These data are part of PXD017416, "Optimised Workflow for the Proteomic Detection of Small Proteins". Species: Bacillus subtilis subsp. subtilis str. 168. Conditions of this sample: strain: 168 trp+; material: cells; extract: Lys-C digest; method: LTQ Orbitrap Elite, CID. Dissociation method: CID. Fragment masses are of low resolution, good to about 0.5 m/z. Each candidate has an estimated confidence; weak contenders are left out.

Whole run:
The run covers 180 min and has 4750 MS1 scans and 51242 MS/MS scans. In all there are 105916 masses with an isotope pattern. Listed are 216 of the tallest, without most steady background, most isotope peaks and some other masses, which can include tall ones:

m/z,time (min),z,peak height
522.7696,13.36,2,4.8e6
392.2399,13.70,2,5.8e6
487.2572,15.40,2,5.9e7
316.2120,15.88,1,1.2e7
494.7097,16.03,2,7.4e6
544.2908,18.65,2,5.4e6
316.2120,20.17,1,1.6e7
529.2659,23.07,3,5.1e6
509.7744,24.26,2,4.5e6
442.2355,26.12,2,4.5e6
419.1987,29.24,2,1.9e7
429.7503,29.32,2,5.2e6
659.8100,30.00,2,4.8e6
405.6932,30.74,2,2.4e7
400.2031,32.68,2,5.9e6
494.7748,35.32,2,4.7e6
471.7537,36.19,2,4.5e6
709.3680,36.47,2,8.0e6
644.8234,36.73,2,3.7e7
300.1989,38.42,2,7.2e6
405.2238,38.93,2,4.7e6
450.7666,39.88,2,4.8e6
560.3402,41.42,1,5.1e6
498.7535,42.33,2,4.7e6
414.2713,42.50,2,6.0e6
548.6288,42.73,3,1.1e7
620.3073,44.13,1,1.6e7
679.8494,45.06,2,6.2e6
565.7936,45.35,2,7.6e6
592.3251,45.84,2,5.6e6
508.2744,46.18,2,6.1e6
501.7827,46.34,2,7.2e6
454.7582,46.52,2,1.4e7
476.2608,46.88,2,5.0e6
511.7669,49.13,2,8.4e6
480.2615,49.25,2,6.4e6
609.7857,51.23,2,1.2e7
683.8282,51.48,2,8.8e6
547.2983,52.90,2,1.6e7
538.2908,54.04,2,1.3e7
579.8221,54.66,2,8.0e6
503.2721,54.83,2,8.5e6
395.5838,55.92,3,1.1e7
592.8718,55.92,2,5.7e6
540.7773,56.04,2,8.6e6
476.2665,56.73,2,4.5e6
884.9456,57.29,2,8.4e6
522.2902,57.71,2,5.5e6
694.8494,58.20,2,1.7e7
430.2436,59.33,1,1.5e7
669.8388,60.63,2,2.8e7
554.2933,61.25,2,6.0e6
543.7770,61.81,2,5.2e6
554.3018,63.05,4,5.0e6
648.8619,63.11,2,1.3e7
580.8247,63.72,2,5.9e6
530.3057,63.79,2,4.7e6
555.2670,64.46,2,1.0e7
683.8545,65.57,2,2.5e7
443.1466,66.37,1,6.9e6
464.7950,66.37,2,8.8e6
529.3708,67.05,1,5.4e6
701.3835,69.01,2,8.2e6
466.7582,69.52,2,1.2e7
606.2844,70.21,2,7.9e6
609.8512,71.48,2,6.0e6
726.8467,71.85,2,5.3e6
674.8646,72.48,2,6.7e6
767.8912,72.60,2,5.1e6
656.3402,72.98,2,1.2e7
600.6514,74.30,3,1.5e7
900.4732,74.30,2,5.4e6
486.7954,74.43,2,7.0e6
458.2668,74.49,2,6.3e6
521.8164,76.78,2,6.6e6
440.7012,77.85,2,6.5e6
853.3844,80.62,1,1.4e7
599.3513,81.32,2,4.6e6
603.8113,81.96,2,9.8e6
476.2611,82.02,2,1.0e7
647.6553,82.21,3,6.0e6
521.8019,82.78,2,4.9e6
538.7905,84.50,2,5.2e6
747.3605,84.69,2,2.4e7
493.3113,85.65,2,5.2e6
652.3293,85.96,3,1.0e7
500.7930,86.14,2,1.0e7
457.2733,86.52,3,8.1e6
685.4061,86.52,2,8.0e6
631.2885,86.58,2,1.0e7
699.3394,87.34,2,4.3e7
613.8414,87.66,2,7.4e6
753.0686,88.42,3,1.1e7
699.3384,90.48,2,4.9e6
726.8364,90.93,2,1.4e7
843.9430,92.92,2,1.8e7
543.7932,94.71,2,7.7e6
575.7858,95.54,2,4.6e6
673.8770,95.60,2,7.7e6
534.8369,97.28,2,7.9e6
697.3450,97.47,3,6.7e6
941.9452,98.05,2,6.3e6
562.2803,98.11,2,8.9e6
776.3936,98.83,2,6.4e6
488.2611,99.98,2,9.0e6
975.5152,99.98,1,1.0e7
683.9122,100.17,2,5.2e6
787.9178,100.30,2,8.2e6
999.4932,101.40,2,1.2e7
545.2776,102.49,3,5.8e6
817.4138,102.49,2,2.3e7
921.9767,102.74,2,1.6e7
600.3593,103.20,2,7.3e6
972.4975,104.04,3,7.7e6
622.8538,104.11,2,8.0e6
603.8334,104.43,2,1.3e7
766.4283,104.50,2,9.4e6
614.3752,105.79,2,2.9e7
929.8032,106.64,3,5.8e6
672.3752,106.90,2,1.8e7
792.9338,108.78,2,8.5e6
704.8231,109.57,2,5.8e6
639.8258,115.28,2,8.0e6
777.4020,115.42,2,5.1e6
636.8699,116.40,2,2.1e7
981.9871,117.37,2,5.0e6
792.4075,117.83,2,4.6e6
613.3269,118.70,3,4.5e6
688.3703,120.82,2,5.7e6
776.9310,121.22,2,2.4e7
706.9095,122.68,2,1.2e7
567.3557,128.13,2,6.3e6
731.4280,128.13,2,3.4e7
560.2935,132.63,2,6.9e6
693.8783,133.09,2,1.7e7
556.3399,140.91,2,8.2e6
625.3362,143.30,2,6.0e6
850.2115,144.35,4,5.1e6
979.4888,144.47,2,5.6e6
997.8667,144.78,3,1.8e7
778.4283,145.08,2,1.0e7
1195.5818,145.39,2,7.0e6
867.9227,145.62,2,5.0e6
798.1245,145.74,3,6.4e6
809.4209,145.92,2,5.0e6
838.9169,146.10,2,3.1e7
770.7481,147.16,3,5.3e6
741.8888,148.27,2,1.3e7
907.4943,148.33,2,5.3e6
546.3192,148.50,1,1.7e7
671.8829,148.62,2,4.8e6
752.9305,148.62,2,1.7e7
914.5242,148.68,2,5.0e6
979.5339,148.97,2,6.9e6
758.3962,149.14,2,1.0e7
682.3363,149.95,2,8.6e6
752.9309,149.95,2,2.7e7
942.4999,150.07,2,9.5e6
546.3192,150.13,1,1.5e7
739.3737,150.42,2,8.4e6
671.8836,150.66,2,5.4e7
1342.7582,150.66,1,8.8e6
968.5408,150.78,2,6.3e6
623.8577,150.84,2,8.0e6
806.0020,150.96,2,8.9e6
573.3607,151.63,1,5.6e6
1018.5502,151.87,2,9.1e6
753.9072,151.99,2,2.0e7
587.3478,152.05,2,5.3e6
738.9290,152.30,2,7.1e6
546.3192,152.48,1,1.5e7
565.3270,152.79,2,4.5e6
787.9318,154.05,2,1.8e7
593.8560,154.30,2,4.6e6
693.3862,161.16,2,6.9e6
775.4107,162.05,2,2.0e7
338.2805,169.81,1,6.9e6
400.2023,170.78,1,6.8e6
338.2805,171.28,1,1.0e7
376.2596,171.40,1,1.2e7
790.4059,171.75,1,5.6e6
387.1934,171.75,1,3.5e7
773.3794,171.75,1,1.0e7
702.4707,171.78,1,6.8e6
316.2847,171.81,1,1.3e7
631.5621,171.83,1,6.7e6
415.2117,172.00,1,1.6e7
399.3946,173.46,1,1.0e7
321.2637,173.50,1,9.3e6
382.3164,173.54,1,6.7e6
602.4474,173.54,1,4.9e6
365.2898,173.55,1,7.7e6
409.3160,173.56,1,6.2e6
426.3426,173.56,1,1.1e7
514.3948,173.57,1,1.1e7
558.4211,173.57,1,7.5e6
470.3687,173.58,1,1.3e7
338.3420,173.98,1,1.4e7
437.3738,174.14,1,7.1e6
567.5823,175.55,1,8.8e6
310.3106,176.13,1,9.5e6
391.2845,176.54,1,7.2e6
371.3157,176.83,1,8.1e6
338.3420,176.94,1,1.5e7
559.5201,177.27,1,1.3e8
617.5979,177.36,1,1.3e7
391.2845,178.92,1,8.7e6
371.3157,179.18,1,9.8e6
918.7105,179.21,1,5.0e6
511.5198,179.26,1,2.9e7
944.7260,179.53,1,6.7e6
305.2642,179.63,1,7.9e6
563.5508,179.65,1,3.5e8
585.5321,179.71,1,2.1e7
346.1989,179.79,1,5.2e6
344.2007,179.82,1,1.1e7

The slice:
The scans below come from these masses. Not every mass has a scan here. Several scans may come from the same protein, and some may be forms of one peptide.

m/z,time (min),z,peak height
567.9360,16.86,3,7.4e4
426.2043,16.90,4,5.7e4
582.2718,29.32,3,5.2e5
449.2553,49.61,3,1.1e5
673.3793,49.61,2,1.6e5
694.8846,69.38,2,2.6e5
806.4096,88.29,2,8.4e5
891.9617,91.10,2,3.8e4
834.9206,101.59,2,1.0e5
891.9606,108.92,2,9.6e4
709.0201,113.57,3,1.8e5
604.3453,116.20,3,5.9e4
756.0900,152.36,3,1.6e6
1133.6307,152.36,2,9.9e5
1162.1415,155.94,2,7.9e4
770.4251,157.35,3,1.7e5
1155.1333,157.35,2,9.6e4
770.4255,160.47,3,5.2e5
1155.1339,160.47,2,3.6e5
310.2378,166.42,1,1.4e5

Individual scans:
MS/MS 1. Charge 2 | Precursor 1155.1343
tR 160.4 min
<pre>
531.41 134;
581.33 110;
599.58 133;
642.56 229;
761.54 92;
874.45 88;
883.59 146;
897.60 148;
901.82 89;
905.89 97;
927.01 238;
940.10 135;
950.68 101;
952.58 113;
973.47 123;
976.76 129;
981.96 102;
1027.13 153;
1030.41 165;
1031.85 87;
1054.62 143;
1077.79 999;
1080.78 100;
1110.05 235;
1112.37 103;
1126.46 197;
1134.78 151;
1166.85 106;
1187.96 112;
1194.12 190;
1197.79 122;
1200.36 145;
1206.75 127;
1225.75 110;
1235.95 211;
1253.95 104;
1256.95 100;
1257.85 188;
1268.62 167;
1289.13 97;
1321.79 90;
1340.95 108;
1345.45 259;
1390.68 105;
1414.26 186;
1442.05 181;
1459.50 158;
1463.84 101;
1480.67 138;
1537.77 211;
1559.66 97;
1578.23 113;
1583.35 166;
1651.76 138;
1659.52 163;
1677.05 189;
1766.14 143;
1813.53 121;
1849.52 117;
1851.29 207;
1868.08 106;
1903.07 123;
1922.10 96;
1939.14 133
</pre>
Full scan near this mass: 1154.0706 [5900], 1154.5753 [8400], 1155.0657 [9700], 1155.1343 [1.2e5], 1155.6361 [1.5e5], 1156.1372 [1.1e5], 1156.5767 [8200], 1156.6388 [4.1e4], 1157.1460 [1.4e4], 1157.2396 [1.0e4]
Ion assignments: 1537.77 [b14] | 1030.41 [y9] | 883.59 [y8-H2O] | 531.41 [y5] | 1939.14 [y18] | 1903.07 [b18-H2O] | 1390.68 [b13-H2O] | 1256.95 [y11] | 1922.10 [y18-NH3]
Best match: [+43.0058]-ITLSPEGAQLLLEEIQAALKE (0.40)
Protein: Putative transition state regulator Abh (abh, P39758), if the peptide is right

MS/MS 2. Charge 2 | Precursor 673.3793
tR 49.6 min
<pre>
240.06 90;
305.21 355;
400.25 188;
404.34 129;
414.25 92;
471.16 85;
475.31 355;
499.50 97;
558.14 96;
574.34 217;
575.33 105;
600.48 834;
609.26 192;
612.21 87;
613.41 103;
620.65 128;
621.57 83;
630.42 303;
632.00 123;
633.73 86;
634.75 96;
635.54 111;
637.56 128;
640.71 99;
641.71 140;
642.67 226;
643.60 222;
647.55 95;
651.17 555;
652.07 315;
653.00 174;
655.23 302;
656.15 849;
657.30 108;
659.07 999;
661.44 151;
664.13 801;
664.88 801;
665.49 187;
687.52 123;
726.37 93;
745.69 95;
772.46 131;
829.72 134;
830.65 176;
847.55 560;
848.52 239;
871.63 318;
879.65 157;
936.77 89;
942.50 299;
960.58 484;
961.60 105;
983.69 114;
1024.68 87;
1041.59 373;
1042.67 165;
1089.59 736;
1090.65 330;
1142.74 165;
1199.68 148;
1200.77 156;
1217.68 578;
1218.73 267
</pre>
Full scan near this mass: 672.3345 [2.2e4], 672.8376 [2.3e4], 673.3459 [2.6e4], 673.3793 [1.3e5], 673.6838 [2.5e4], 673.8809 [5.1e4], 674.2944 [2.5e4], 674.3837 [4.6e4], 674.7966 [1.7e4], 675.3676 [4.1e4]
Ion assignments: 600.48 [b11++ or y11-H2O++] | 664.13 [parent-H2O++] | 1089.59 [y10] | 1217.68 [y11] | 847.55 [y8] | 960.58 [y9] | 1041.59 [b9] | 305.21 [y3] | 475.31 [y5] | 1090.65 [y10 13C] | 871.63 [b7] | 942.50 [b8] | 1218.73 [y11 13C] | 848.52 [y8 13C] | 574.34 [y6] | 1142.74 [b10] | 1042.67 [b9 13C] | 1199.68 [b11] | 772.46 [b6] | 404.34 [y4] | 687.52 [y7] | 961.60 [y9 13C] | 575.33 [y6 13C] | 240.06 [b2-NH3]
Best match: KQEIC[+57.0215]IVAVTGK (0.99)
Protein: 5-deoxy-glucuronate isomerase (iolB, P42413)

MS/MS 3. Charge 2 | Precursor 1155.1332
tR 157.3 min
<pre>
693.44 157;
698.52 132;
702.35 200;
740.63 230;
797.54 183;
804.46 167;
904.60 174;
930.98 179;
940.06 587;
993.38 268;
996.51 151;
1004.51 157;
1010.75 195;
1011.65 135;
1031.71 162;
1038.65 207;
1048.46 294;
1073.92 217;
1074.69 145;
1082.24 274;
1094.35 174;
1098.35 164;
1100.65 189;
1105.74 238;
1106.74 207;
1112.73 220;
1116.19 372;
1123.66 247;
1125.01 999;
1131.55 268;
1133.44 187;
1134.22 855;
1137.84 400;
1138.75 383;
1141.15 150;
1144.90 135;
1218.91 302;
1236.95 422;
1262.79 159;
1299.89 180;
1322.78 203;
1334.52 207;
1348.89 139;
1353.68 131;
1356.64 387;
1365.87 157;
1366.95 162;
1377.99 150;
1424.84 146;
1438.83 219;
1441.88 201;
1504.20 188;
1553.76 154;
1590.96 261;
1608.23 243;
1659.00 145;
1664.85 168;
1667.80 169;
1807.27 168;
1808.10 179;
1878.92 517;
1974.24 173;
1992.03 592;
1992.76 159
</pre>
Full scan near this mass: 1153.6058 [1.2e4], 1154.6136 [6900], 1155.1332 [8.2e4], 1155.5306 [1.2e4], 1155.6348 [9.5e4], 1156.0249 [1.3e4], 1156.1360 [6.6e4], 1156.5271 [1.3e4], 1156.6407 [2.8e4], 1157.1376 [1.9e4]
Ion assignments: 1236.95 [b12] | 1218.91 [b12-H2O] | 1048.46 [y19++] | 1590.96 [b15-NH3] | 1608.23 [b15] | 1105.74 [b11-H2O] | 1073.92 [y9] | 1106.74 [b11-H2O 13C] | 1010.75 [b10] | 1299.89 [y11] | 1808.10 [b17 13C] | 1974.24 [b19-NH3] | 1807.27 [b17] | 1366.95 [b13 13C] | 1365.87 [b13] | 1348.89 [b13-NH3] | 1011.65 [b10 13C] | 698.52 [b7]
Best match: ITLSPEGAQLLLEEIQAALK[+43.0058]E (0.35)
Protein: Putative transition state regulator Abh (abh, P39758), if the peptide is right

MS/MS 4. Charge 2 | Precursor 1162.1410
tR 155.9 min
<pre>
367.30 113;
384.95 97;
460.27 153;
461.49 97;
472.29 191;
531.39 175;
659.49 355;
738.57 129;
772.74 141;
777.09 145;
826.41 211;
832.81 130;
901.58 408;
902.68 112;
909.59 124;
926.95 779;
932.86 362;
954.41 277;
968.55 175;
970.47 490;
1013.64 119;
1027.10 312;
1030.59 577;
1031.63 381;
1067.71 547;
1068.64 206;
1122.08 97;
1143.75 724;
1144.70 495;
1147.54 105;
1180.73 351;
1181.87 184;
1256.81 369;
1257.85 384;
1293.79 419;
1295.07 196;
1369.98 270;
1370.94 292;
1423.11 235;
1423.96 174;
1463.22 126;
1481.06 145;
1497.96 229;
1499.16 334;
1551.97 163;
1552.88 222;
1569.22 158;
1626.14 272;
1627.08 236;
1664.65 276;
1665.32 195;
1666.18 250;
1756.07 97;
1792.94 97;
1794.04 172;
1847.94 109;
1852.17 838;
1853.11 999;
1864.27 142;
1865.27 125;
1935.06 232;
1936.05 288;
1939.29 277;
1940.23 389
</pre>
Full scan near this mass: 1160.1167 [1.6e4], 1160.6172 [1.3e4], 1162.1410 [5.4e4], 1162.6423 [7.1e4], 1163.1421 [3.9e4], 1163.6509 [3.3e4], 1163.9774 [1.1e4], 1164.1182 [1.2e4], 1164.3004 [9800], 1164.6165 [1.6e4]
Ion assignments: 1853.11 [y17 13C] | 1852.17 [y17] | 926.95 [y17++] | 1143.75 [y10] | 1030.59 [y9] | 1067.71 [b10] | 1144.70 [y10 13C] | 970.47 [y18++] | 1293.79 [b12] | 901.58 [y8] | 1031.63 [y9 13C] | 1256.81 [y11] | 659.49 [y6] | 1180.73 [b11] | 1936.05 [b18 13C] | 1626.14 [y15] | 1369.98 [y12] | 1627.08 [y15 13C] | 1935.06 [b18] | 1497.96 [y13] | 826.41 [b8] | 1068.64 [b10 13C] | 472.29 [b4] | 1181.87 [b11 13C] | 531.39 [y5] | 1551.97 [b14 or y14-NH3] | 460.27 [y4] | 772.74 [y7] | 1013.64 [y9-NH3] | 367.30 [b3-H2O] | 902.68 [y8 13C] | 1792.94 [b16]
Best match: [+57.0215]-ITLSPEGAQLLLEEIQAALKE (0.65)
Protein: Putative transition state regulator Abh (abh, P39758), if the peptide is right

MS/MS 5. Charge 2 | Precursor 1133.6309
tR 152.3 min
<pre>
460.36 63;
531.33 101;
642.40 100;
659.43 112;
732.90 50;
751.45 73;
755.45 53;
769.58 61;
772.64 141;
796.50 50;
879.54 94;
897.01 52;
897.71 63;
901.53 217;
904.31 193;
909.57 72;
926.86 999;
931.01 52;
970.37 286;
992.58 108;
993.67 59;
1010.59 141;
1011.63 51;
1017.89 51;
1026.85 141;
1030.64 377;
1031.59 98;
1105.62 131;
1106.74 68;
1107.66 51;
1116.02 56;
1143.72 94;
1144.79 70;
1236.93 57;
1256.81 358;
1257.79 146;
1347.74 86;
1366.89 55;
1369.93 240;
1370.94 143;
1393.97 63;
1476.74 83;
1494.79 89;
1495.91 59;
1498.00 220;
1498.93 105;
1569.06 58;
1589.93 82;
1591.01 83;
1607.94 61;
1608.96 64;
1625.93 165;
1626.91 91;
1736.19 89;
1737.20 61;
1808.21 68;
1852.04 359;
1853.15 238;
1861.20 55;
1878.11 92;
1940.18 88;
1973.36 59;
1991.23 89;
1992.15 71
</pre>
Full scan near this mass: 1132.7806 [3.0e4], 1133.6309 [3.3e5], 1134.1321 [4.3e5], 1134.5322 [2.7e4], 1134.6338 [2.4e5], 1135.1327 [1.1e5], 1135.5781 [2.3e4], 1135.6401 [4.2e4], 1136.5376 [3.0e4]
Ion assignments: 926.86 [y17++] | 1030.64 [y9] | 1852.04 [y17] | 1256.81 [y11] | 970.37 [y18++] | 1369.93 [y12] | 1853.15 [y17 13C] | 1498.00 [y13] | 901.53 [y8] | 1625.93 [y15] | 1257.79 [y11 13C] | 1370.94 [y12 13C] | 1010.59 [b10] | 1026.85 [y19++] | 772.64 [y7] | 1105.62 [b11-H2O] | 659.43 [y6] | 992.58 [b10-H2O] | 1498.93 [y13 13C] | 531.33 [y5] | 642.40 [y6-NH3] | 1031.59 [y9 13C] | 1143.72 [y10] | 879.54 [b9-H2O] | 1878.11 [b18] | 1626.91 [y15 13C] | 1991.23 [b19] | 1494.79 [b14] | 1347.74 [b13-H2O] | 1591.01 [b15-H2O 13C] | 1589.93 [b15-H2O] | 751.45 [b8-H2O] | 1992.15 [b19 13C] | 1144.79 [y10 13C] | 897.71 [b9] | 460.36 [y4] | 769.58 [b8] | 1495.91 [b14 13C] | 1569.06 [y14] | 1236.93 [b12] | 1861.20 [b18-NH3] | 755.45 [y7-NH3] | 1011.63 [b10 13C]
Best match: ITLSPEGAQLLLEEIQAALKE (0.99)
Protein: Putative transition state regulator Abh (abh, P39758)

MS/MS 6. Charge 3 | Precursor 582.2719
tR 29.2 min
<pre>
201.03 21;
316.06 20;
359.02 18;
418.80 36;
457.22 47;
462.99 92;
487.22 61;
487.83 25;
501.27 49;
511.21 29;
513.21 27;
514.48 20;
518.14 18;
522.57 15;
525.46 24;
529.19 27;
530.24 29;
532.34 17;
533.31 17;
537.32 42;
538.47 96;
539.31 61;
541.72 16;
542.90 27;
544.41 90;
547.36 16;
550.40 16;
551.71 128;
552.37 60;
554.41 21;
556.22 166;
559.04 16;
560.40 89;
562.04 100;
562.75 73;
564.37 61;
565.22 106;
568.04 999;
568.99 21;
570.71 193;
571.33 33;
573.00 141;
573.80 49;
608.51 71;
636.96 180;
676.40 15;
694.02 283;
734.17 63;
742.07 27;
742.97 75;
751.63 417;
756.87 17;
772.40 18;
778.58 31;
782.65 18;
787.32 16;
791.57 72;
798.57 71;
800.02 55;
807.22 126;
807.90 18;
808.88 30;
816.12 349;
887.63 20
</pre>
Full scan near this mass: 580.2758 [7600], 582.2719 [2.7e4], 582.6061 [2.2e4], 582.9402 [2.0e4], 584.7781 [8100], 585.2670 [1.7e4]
Ion assignments: 751.63 [y13++] | 816.12 [y14++] | 694.02 [y12++] | 636.96 [y11++] | 551.71 [y9++] | 807.22 [y14-H2O++ or y14-NH3++] | 562.04 [b10++] | 538.47 [y14-H2O+++] | 462.99 [y12+++] | 544.41 [y14+++] | 608.51 [y10++] | 487.22 [y8++] | 800.02 [b14++] | 418.80 [y7++] | 530.24 [b5] | 513.21 [b5-NH3]
Best match: [+43.0058]-AEDNGIEHRGQFSNK (0.85)
Protein: 5-deoxy-glucuronate isomerase (iolB, P42413)

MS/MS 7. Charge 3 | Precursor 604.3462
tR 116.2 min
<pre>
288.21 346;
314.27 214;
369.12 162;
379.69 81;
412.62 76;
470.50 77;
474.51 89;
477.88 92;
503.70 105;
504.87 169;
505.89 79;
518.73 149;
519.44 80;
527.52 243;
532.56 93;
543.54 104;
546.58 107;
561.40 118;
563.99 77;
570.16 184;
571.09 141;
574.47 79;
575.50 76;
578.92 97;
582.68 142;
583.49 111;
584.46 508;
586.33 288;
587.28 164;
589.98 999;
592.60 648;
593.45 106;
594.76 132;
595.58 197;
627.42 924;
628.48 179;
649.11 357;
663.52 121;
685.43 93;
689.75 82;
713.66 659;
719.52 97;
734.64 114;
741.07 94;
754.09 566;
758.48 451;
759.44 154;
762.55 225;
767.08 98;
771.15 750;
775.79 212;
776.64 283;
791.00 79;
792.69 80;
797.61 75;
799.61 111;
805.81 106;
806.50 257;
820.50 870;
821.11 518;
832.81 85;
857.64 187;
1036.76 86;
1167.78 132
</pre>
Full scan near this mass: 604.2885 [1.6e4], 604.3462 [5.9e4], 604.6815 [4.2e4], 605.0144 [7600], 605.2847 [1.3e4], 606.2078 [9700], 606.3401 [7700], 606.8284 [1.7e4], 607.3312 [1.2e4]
Ion assignments: 627.42 [y5] | 820.50 [y14++] | 771.15 [y13++] | 713.66 [y12++] | 592.60 [y10++] | 758.48 [y6] | 649.11 [y11++] | 288.21 [y2] | 527.52 [b9++] | 314.27 [y5++] | 857.64 [y7] | 628.48 [y5 13C] | 759.44 [y6 13C] | 685.43 [b6] | 477.88 [b8++] | 563.99 [y9++]
Best match: K[+43.0058]VDELGRIVMPIELR (0.65) or [+43.0058]-KVDELGRIVMPIELR (0.25)
These differ only in where the modification sits.
Protein: Putative transition state regulator Abh (abh, P39758)

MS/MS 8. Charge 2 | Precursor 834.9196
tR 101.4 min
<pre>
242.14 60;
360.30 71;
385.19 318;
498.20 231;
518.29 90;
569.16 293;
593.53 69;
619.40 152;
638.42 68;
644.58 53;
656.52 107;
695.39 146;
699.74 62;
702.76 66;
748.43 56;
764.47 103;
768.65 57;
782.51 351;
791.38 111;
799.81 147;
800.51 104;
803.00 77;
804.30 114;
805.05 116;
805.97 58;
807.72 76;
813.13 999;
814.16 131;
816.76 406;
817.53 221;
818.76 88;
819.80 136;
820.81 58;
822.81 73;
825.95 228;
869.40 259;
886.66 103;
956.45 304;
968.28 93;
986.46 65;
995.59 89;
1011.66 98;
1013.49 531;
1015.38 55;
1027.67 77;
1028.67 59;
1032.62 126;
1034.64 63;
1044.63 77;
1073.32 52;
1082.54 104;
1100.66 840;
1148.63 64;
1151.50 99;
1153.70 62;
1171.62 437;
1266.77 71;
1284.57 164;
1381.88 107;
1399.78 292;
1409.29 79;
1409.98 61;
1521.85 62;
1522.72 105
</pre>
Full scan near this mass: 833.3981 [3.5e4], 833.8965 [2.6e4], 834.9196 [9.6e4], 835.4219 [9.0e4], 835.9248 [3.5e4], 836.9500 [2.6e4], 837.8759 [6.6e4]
Ion assignments: 1100.66 [y10] | 1013.49 [y9] | 1171.62 [y11] | 782.51 [y6] | 385.19 [b3] | 956.45 [y8] | 569.16 [b5] | 1399.78 [y13] | 869.40 [y7] | 498.20 [b4] | 825.95 [parent-H2O++] | 1284.57 [y12] | 619.40 [y5] | 695.39 [b7-H2O] | 1032.62 [b10-H2O] | 656.52 [b6] | 1522.72 [b14] | 1082.54 [y10-H2O] | 800.51 [b8] | 764.47 [y6-H2O] | 1151.50 [b11] | 518.29 [y4] | 995.59 [y9-H2O] | 1266.77 [y12-H2O] | 638.42 [b6-H2O] | 1153.70 [y11-H2O]
Best match: [+57.0215]-VLDLASGSSYTEELK (0.70)
Protein: 5-deoxy-glucuronate isomerase (iolB, P42413), if the peptide is right

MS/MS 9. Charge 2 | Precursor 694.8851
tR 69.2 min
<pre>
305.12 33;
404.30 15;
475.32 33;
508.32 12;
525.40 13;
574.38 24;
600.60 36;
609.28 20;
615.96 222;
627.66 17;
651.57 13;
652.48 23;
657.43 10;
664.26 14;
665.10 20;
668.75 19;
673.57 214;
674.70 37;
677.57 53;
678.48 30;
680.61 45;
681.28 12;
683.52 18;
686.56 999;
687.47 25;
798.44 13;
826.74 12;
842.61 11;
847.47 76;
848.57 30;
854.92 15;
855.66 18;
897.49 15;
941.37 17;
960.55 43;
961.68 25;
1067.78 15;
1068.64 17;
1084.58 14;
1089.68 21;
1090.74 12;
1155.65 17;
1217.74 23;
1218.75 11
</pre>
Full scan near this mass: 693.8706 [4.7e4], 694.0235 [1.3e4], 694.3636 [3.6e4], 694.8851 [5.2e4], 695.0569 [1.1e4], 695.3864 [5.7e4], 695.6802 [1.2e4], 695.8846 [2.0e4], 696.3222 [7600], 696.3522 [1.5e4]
Compared with scan 2, this peptide measures about 43.01 Da heavier. The peaks in common include scan 2's y3, y4, y5, y6, y8, y9, y10 and y11. Shifted by that mass: that scan's b9 to 1084.58.
Ion assignments: 847.47 [y8] | 960.55 [y9] | 305.12 [y3] | 475.32 [y5] | 848.57 [y8 13C] | 961.68 [y9 13C] | 574.38 [y6] | 1217.74 [y11] | 1089.68 [y10] | 404.30 [y4] | 1084.58 [b9] | 1090.74 [y10 13C] | 1218.75 [y11 13C]
Best match: [+43.0058]-KQEIC[+57.0215]IVAVTGK (0.80) or K[+43.0058]QEIC[+57.0215]IVAVTGK (0.10)
These differ only in where the modification sits.
Protein: 5-deoxy-glucuronate isomerase (iolB, P42413)

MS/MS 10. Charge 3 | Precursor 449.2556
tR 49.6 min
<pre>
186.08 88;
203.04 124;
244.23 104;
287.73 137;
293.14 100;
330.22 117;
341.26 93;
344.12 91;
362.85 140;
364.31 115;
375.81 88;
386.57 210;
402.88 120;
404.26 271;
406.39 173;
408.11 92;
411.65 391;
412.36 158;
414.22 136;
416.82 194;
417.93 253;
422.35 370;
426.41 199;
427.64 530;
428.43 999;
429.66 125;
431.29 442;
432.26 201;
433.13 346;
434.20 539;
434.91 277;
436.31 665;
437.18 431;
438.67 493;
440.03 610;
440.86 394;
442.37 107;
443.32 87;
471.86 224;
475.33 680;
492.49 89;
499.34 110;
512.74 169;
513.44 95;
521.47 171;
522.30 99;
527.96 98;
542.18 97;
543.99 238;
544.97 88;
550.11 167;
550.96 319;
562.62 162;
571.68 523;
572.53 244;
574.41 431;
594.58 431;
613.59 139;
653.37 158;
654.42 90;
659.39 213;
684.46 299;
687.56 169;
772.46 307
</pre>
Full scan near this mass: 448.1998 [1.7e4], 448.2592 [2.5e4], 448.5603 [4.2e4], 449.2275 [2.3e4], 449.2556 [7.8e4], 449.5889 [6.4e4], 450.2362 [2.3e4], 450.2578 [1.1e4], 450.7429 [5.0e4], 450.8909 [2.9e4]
The same neutral mass as scan 2, at another charge and at about the same time. The peaks in common include scan 2's b6, y4, y5, y6 and y7.
Ion assignments: 475.33 [y5] | 436.31 [b7++] | 571.68 [b10++] | 574.41 [y6] | 772.46 [b6] | 404.26 [y4] | 471.86 [b8++ or y9-H2O++] | 659.39 [b5] | 521.47 [b9++] | 687.56 [y7] | 287.73 [y6++] | 330.22 [b5++] | 499.34 [b4]
Best match: KQEIC[+57.0215]IVAVTGK (0.99)
Protein: 5-deoxy-glucuronate isomerase (iolB, P42413)

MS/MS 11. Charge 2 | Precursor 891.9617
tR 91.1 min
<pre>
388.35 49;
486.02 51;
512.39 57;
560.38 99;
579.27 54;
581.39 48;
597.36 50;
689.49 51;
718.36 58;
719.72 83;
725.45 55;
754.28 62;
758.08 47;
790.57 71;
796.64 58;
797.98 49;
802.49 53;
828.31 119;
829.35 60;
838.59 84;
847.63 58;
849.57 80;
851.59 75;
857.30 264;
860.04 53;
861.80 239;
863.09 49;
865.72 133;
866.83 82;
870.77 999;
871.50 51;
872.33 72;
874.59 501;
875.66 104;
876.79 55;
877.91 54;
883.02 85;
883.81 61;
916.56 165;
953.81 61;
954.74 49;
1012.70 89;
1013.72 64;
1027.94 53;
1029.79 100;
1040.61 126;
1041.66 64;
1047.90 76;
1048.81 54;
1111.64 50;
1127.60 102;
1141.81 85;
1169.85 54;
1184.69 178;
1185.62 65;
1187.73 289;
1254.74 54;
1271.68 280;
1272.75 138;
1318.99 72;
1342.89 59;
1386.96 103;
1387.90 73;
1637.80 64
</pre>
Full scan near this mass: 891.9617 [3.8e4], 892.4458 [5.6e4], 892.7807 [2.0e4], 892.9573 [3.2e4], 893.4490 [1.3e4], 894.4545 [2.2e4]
Ion assignments: 1271.68 [y11] | 1184.69 [y10] | 1272.75 [y11 13C] | 1040.61 [y8] | 1127.60 [y9] | 560.38 [y4] | 883.02 [parent-H2O++] | 790.57 [y6] | 1185.62 [y10 13C] | 1041.66 [y8 13C] | 512.39 [b5] | 725.45 [b8-H2O] | 1254.74 [y11-NH3] | 802.49 [a9] | 689.49 [y5] | 581.39 [b6-H2O]
Best match: VLDLASGSSYTEELK[+43.0058]K (0.85)
Protein: 5-deoxy-glucuronate isomerase (iolB, P42413)

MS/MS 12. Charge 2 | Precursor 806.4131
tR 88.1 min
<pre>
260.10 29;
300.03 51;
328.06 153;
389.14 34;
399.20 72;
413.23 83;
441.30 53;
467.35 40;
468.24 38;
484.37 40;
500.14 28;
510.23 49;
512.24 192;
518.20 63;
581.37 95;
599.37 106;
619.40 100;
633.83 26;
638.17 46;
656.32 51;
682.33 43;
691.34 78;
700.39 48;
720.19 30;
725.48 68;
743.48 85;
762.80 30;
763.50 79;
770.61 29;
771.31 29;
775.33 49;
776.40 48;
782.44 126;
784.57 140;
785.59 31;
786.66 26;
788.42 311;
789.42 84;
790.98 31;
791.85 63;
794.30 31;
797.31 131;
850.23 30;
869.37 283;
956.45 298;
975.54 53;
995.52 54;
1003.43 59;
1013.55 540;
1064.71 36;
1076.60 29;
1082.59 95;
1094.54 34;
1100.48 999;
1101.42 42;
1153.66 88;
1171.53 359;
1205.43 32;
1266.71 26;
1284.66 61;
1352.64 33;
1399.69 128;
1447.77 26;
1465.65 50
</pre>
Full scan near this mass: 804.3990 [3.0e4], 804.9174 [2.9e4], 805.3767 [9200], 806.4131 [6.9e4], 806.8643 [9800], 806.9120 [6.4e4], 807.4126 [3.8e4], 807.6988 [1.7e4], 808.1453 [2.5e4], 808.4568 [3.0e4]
Compared with scan 11, this peptide measures about 171.10 Da lighter. Shared peaks include that scan's b5. Shifted by that mass: that scan's y4 to 389.14 (y3 here), y5 to 518.20 (y4 here), y6 to 619.40 (y5 here), y8 to 869.37 (y7 here), y9 to 956.45 (y8 here).
Ion assignments: 1100.48 [y10] | 1013.55 [y9] | 1171.53 [y11] | 956.45 [y8] | 869.37 [y7] | 512.24 [b5] | 328.06 [b3] | 797.31 [parent-H2O++] | 1399.69 [y13] | 782.44 [y6] | 599.37 [b6] | 619.40 [y5] | 1082.59 [y10-H2O] | 581.37 [b6-H2O] | 1153.66 [y11-H2O] | 743.48 [b8] | 413.23 [a4] | 725.48 [b8-H2O] | 518.20 [y4] | 1284.66 [y12] | 995.52 [y9-H2O] | 975.54 [b10-H2O] | 441.30 [b4] | 656.32 [b7] | 1465.65 [b14] | 700.39 [y13++] | 1101.42 [y10 13C] | 484.37 [a5] | 389.14 [y3] | 1094.54 [b11] | 1352.64 [b13] | 1205.43 [b12-H2O] | 1076.60 [b11-H2O] | 260.10 [y2] | 1447.77 [b14-H2O] | 1266.71 [y12-H2O]
Best match: VLDLASGSSYTEELK (0.99)
Protein: 5-deoxy-glucuronate isomerase (iolB, P42413)

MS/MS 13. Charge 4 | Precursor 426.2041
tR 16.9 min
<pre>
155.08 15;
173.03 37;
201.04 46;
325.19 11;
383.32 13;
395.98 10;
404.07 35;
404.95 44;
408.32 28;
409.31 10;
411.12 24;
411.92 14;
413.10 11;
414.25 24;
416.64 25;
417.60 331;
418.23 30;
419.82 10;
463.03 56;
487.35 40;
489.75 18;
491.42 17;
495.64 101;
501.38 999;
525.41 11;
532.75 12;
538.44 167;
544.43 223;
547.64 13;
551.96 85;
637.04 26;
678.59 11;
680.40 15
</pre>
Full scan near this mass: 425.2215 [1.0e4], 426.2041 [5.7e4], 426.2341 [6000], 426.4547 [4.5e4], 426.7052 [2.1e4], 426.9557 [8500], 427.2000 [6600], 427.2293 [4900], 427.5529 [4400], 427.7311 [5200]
Relative to scan 6, the neutral mass is about 43.01 Da lighter. Shared peaks include that scan's y9++, y11++ and y14+++.
Ion assignments: 501.38 [y13+++] | 544.43 [y14+++] | 538.44 [y14-H2O+++] | 495.64 [y13-H2O+++ or y4] | 551.96 [y9++] | 201.04 [b2] | 637.04 [y11++]
Best match: AEDNGIEHRGQFSNK (0.99)
Protein: 5-deoxy-glucuronate isomerase (iolB, P42413)

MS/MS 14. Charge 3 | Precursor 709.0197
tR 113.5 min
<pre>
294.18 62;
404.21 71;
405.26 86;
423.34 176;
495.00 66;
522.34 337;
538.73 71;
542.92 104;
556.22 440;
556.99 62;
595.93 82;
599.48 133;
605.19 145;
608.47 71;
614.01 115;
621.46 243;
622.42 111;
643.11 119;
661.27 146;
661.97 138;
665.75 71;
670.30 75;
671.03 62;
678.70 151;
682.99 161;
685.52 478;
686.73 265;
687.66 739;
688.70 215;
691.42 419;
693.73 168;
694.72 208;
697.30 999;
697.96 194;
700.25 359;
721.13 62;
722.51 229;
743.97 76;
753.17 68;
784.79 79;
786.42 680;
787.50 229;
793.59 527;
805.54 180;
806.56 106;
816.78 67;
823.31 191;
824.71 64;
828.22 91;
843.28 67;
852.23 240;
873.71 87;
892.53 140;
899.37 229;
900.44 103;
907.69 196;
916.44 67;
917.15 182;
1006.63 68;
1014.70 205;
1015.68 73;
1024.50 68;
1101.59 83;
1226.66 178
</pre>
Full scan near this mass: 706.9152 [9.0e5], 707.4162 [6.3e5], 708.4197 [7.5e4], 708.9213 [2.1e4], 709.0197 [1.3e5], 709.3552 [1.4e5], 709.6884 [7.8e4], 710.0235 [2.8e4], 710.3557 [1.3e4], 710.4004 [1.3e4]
Ion assignments: 786.42 [y6] | 793.59 [b14-H2O++ or y14-H2O++] | 685.52 [y5] | 556.22 [b10++] | 522.34 [y4 or b4] | 621.46 [b5] | 852.23 [b15++] | 722.51 [b6] | 787.50 [y6 13C] | 1014.70 [y8] | 907.69 [b16-H2O++] | 805.54 [b7-H2O] | 1226.66 [b11] | 423.34 [y3] | 892.53 [b8-H2O] | 599.48 [y10-H2O++] | 643.11 [y11-H2O++] | 614.01 [b11++] | 622.42 [b5 13C] | 806.56 [b7-H2O 13C] | 405.26 [y3-H2O] | 1101.59 [y9] | 743.97 [y13-H2O++] | 670.30 [b12++] | 1015.68 [y8 13C] | 608.47 [y10++] | 1024.50 [b9] | 753.17 [y13++] | 1006.63 [b9-H2O] | 916.44 [b16++] | 294.18 [y2] | 721.13 [b13++]
Best match: [+43.0058]-LVHEVTTSNSDLTYVEFK (0.70)
Protein: 5-deoxy-glucuronate isomerase (iolB, P42413), if the peptide is right

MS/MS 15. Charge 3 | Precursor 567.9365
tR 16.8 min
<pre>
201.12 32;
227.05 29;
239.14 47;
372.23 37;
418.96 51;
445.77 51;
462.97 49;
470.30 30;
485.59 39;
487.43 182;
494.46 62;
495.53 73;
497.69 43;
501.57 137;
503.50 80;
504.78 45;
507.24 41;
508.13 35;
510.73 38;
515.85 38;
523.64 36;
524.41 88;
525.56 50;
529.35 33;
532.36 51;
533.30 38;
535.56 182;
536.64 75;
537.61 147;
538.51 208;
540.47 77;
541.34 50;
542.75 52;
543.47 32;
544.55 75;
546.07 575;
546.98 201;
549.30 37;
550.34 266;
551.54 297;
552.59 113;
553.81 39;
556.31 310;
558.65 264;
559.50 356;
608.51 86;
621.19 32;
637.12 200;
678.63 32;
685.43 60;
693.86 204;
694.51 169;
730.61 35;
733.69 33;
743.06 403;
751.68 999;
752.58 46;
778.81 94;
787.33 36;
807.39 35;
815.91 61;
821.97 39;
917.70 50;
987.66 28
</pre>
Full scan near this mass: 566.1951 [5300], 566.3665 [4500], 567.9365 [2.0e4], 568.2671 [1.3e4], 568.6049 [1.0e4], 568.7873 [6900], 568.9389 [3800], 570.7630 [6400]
Same neutral mass as scan 13, in a different charge state and at about the same time. Recurring here: that scan's b2, y9++, y11++ and y13+++.
Ion assignments: 751.68 [y13++] | 551.54 [y9++] | 693.86 [y12++] | 637.12 [y11++] | 487.43 [y8++] | 501.57 [y13+++] | 778.81 [b14++] | 608.51 [y10++] | 540.47 [b10++] | 815.91 [y14++] | 201.12 [b2]
Best match: AEDNGIEHRGQFSNK (0.99)
Protein: 5-deoxy-glucuronate isomerase (iolB, P42413)

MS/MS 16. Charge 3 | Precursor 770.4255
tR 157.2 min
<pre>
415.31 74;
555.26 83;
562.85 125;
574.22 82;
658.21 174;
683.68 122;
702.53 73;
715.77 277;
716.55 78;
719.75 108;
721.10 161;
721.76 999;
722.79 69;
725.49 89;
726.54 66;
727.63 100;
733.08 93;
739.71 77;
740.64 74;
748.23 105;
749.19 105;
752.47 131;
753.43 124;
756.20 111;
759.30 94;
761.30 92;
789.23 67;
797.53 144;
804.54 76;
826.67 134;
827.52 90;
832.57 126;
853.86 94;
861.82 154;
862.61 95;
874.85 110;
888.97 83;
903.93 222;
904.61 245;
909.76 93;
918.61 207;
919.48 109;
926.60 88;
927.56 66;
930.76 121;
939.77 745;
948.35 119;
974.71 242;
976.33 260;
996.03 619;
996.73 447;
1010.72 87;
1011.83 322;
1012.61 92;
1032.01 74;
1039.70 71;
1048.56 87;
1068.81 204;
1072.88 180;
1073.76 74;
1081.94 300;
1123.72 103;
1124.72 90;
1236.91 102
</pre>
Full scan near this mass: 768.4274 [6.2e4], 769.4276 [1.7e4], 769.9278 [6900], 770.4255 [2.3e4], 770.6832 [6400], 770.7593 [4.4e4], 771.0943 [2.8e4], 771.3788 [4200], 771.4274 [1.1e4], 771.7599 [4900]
Ion assignments: 939.77 [b18++] | 996.03 [b19++] | 1081.94 [b20++] | 903.93 [b17++] | 797.53 [y7-H2O or y14-H2O++] | 683.68 [b13++] | 930.76 [b18-H2O++] | 948.35 [y17++] | 748.23 [b14++] | 1123.72 [b11] | 1236.91 [b12] | 1124.72 [b11 13C] | 1010.72 [b10] | 1048.56 [y19++] | 574.22 [y5] | 804.54 [b15++] | 702.53 [y6]
Best match: ITLSPEGAQLLLEEIQAALK[+43.0058]E (0.40)
Protein: Putative transition state regulator Abh (abh, P39758), if the peptide is right

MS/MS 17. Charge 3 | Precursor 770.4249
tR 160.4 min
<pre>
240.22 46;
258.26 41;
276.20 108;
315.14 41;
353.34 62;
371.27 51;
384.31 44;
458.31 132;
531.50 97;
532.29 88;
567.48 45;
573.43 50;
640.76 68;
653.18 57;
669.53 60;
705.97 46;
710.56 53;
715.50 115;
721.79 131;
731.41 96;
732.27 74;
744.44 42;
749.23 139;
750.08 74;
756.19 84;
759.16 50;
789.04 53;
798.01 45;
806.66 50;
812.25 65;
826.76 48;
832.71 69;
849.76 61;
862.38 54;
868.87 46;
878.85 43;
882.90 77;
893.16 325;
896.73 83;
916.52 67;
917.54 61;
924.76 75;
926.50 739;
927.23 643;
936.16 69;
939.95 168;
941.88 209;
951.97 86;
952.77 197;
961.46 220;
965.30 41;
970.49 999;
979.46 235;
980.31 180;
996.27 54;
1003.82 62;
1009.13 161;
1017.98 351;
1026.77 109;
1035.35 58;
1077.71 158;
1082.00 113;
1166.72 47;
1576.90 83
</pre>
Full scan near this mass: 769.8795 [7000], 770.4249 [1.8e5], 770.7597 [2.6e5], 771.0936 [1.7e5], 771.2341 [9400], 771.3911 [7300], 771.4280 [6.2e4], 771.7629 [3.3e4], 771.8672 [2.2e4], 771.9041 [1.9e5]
Ion assignments: 970.49 [y18++] | 926.50 [y17++] | 1017.98 [b19++] | 749.23 [y13++] | 458.31 [b4] | 1082.00 [b20++] | 1026.77 [y19++] | 276.20 [y2] | 531.50 [y5] | 951.97 [b18-H2O++] | 916.52 [b17-H2O++] | 812.25 [b8] | 353.34 [b3-H2O] | 1166.72 [b11] | 240.22 [b2-H2O]
Best match: [+43.0058]-ITLSPEGAQLLLEEIQAALKE (0.40)
Protein: Putative transition state regulator Abh (abh, P39758), if the peptide is right

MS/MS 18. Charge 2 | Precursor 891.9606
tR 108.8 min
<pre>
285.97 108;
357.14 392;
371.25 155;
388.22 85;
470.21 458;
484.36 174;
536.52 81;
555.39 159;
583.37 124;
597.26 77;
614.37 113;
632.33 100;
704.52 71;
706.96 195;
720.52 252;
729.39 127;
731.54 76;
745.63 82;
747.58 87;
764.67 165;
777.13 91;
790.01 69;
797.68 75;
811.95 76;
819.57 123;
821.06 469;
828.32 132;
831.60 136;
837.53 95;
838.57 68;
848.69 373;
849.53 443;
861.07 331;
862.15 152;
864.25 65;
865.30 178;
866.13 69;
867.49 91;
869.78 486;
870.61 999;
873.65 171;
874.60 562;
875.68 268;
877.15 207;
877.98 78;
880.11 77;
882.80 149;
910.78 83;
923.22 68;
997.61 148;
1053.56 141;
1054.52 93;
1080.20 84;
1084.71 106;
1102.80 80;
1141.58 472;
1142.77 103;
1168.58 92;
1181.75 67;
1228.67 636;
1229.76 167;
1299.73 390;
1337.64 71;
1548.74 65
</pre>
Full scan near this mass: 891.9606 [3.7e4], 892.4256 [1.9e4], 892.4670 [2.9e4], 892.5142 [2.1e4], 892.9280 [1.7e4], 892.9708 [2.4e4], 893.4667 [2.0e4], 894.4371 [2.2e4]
Ion assignments: 1228.67 [y11] | 1141.58 [y10] | 821.06 [y15++] | 1299.73 [y12] | 706.96 [y13++] | 484.36 [b4] | 1229.76 [y11 13C] | 764.67 [y14++] | 555.39 [b5] | 371.25 [b3] | 997.61 [y8] | 729.39 [y6-H2O] | 614.37 [a6] | 1084.71 [y9] | 1142.77 [y10 13C] | 747.58 [y6] | 388.22 [y3] | 811.95 [y15-H2O++]
Best match: [+43.0058]-VLDLASGSSYTEELKK (0.85)
Protein: 5-deoxy-glucuronate isomerase (iolB, P42413)

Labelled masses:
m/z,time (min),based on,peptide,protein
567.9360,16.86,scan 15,AEDNGIEHRGQFSNK,iolB
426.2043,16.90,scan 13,AEDNGIEHRGQFSNK,iolB
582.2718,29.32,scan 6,[+43.0058]-AEDNGIEHRGQFSNK,iolB
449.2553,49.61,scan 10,KQEIC[+57.0215]IVAVTGK,iolB
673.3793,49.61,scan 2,KQEIC[+57.0215]IVAVTGK,iolB
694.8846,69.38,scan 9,[+43.0058]-KQEIC[+57.0215]IVAVTGK (site uncertain),iolB
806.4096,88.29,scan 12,VLDLASGSSYTEELK,iolB
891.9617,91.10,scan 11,VLDLASGSSYTEELK[+43.0058]K,iolB
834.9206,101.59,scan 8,[+57.0215]-VLDLASGSSYTEELK (uncertain),"iolB, if the peptide is right"
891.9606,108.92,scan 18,[+43.0058]-VLDLASGSSYTEELKK,iolB
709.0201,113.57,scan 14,[+43.0058]-LVHEVTTSNSDLTYVEFK (uncertain),"iolB, if the peptide is right"
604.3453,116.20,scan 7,K[+43.0058]VDELGRIVMPIELR (site uncertain),abh
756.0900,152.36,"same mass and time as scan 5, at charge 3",ITLSPEGAQLLLEEIQAALKE,abh
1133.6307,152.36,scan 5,ITLSPEGAQLLLEEIQAALKE,abh
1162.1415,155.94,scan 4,[+57.0215]-ITLSPEGAQLLLEEIQAALKE (uncertain),"abh, if the peptide is right"
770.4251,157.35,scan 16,ITLSPEGAQLLLEEIQAALK[+43.0058]E (only a guess),"abh, if the peptide is right"
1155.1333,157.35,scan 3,ITLSPEGAQLLLEEIQAALK[+43.0058]E (only a guess),"abh, if the peptide is right"
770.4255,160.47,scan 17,[+43.0058]-ITLSPEGAQLLLEEIQAALKE (only a guess),"abh, if the peptide is right"
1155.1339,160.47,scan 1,[+43.0058]-ITLSPEGAQLLLEEIQAALKE (only a guess),"abh, if the peptide is right"
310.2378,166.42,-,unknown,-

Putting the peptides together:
- Scans 2, 6, 9, 10, 11, 12, 13, 15 and 18: 4 peptides of 5-deoxy-glucuronate isomerase (iolB, P42413). These scans cover residues 37-63 and 127-141 of its 271 residues. Scans 8 and 14 may belong here too.
- Scans 5 and 7: 2 peptides of Putative transition state regulator Abh (abh, P39758). These scans cover residues 9-23 and 72-92 of its 92 residues. Scans 1, 3, 4, 16 and 17 may belong here too.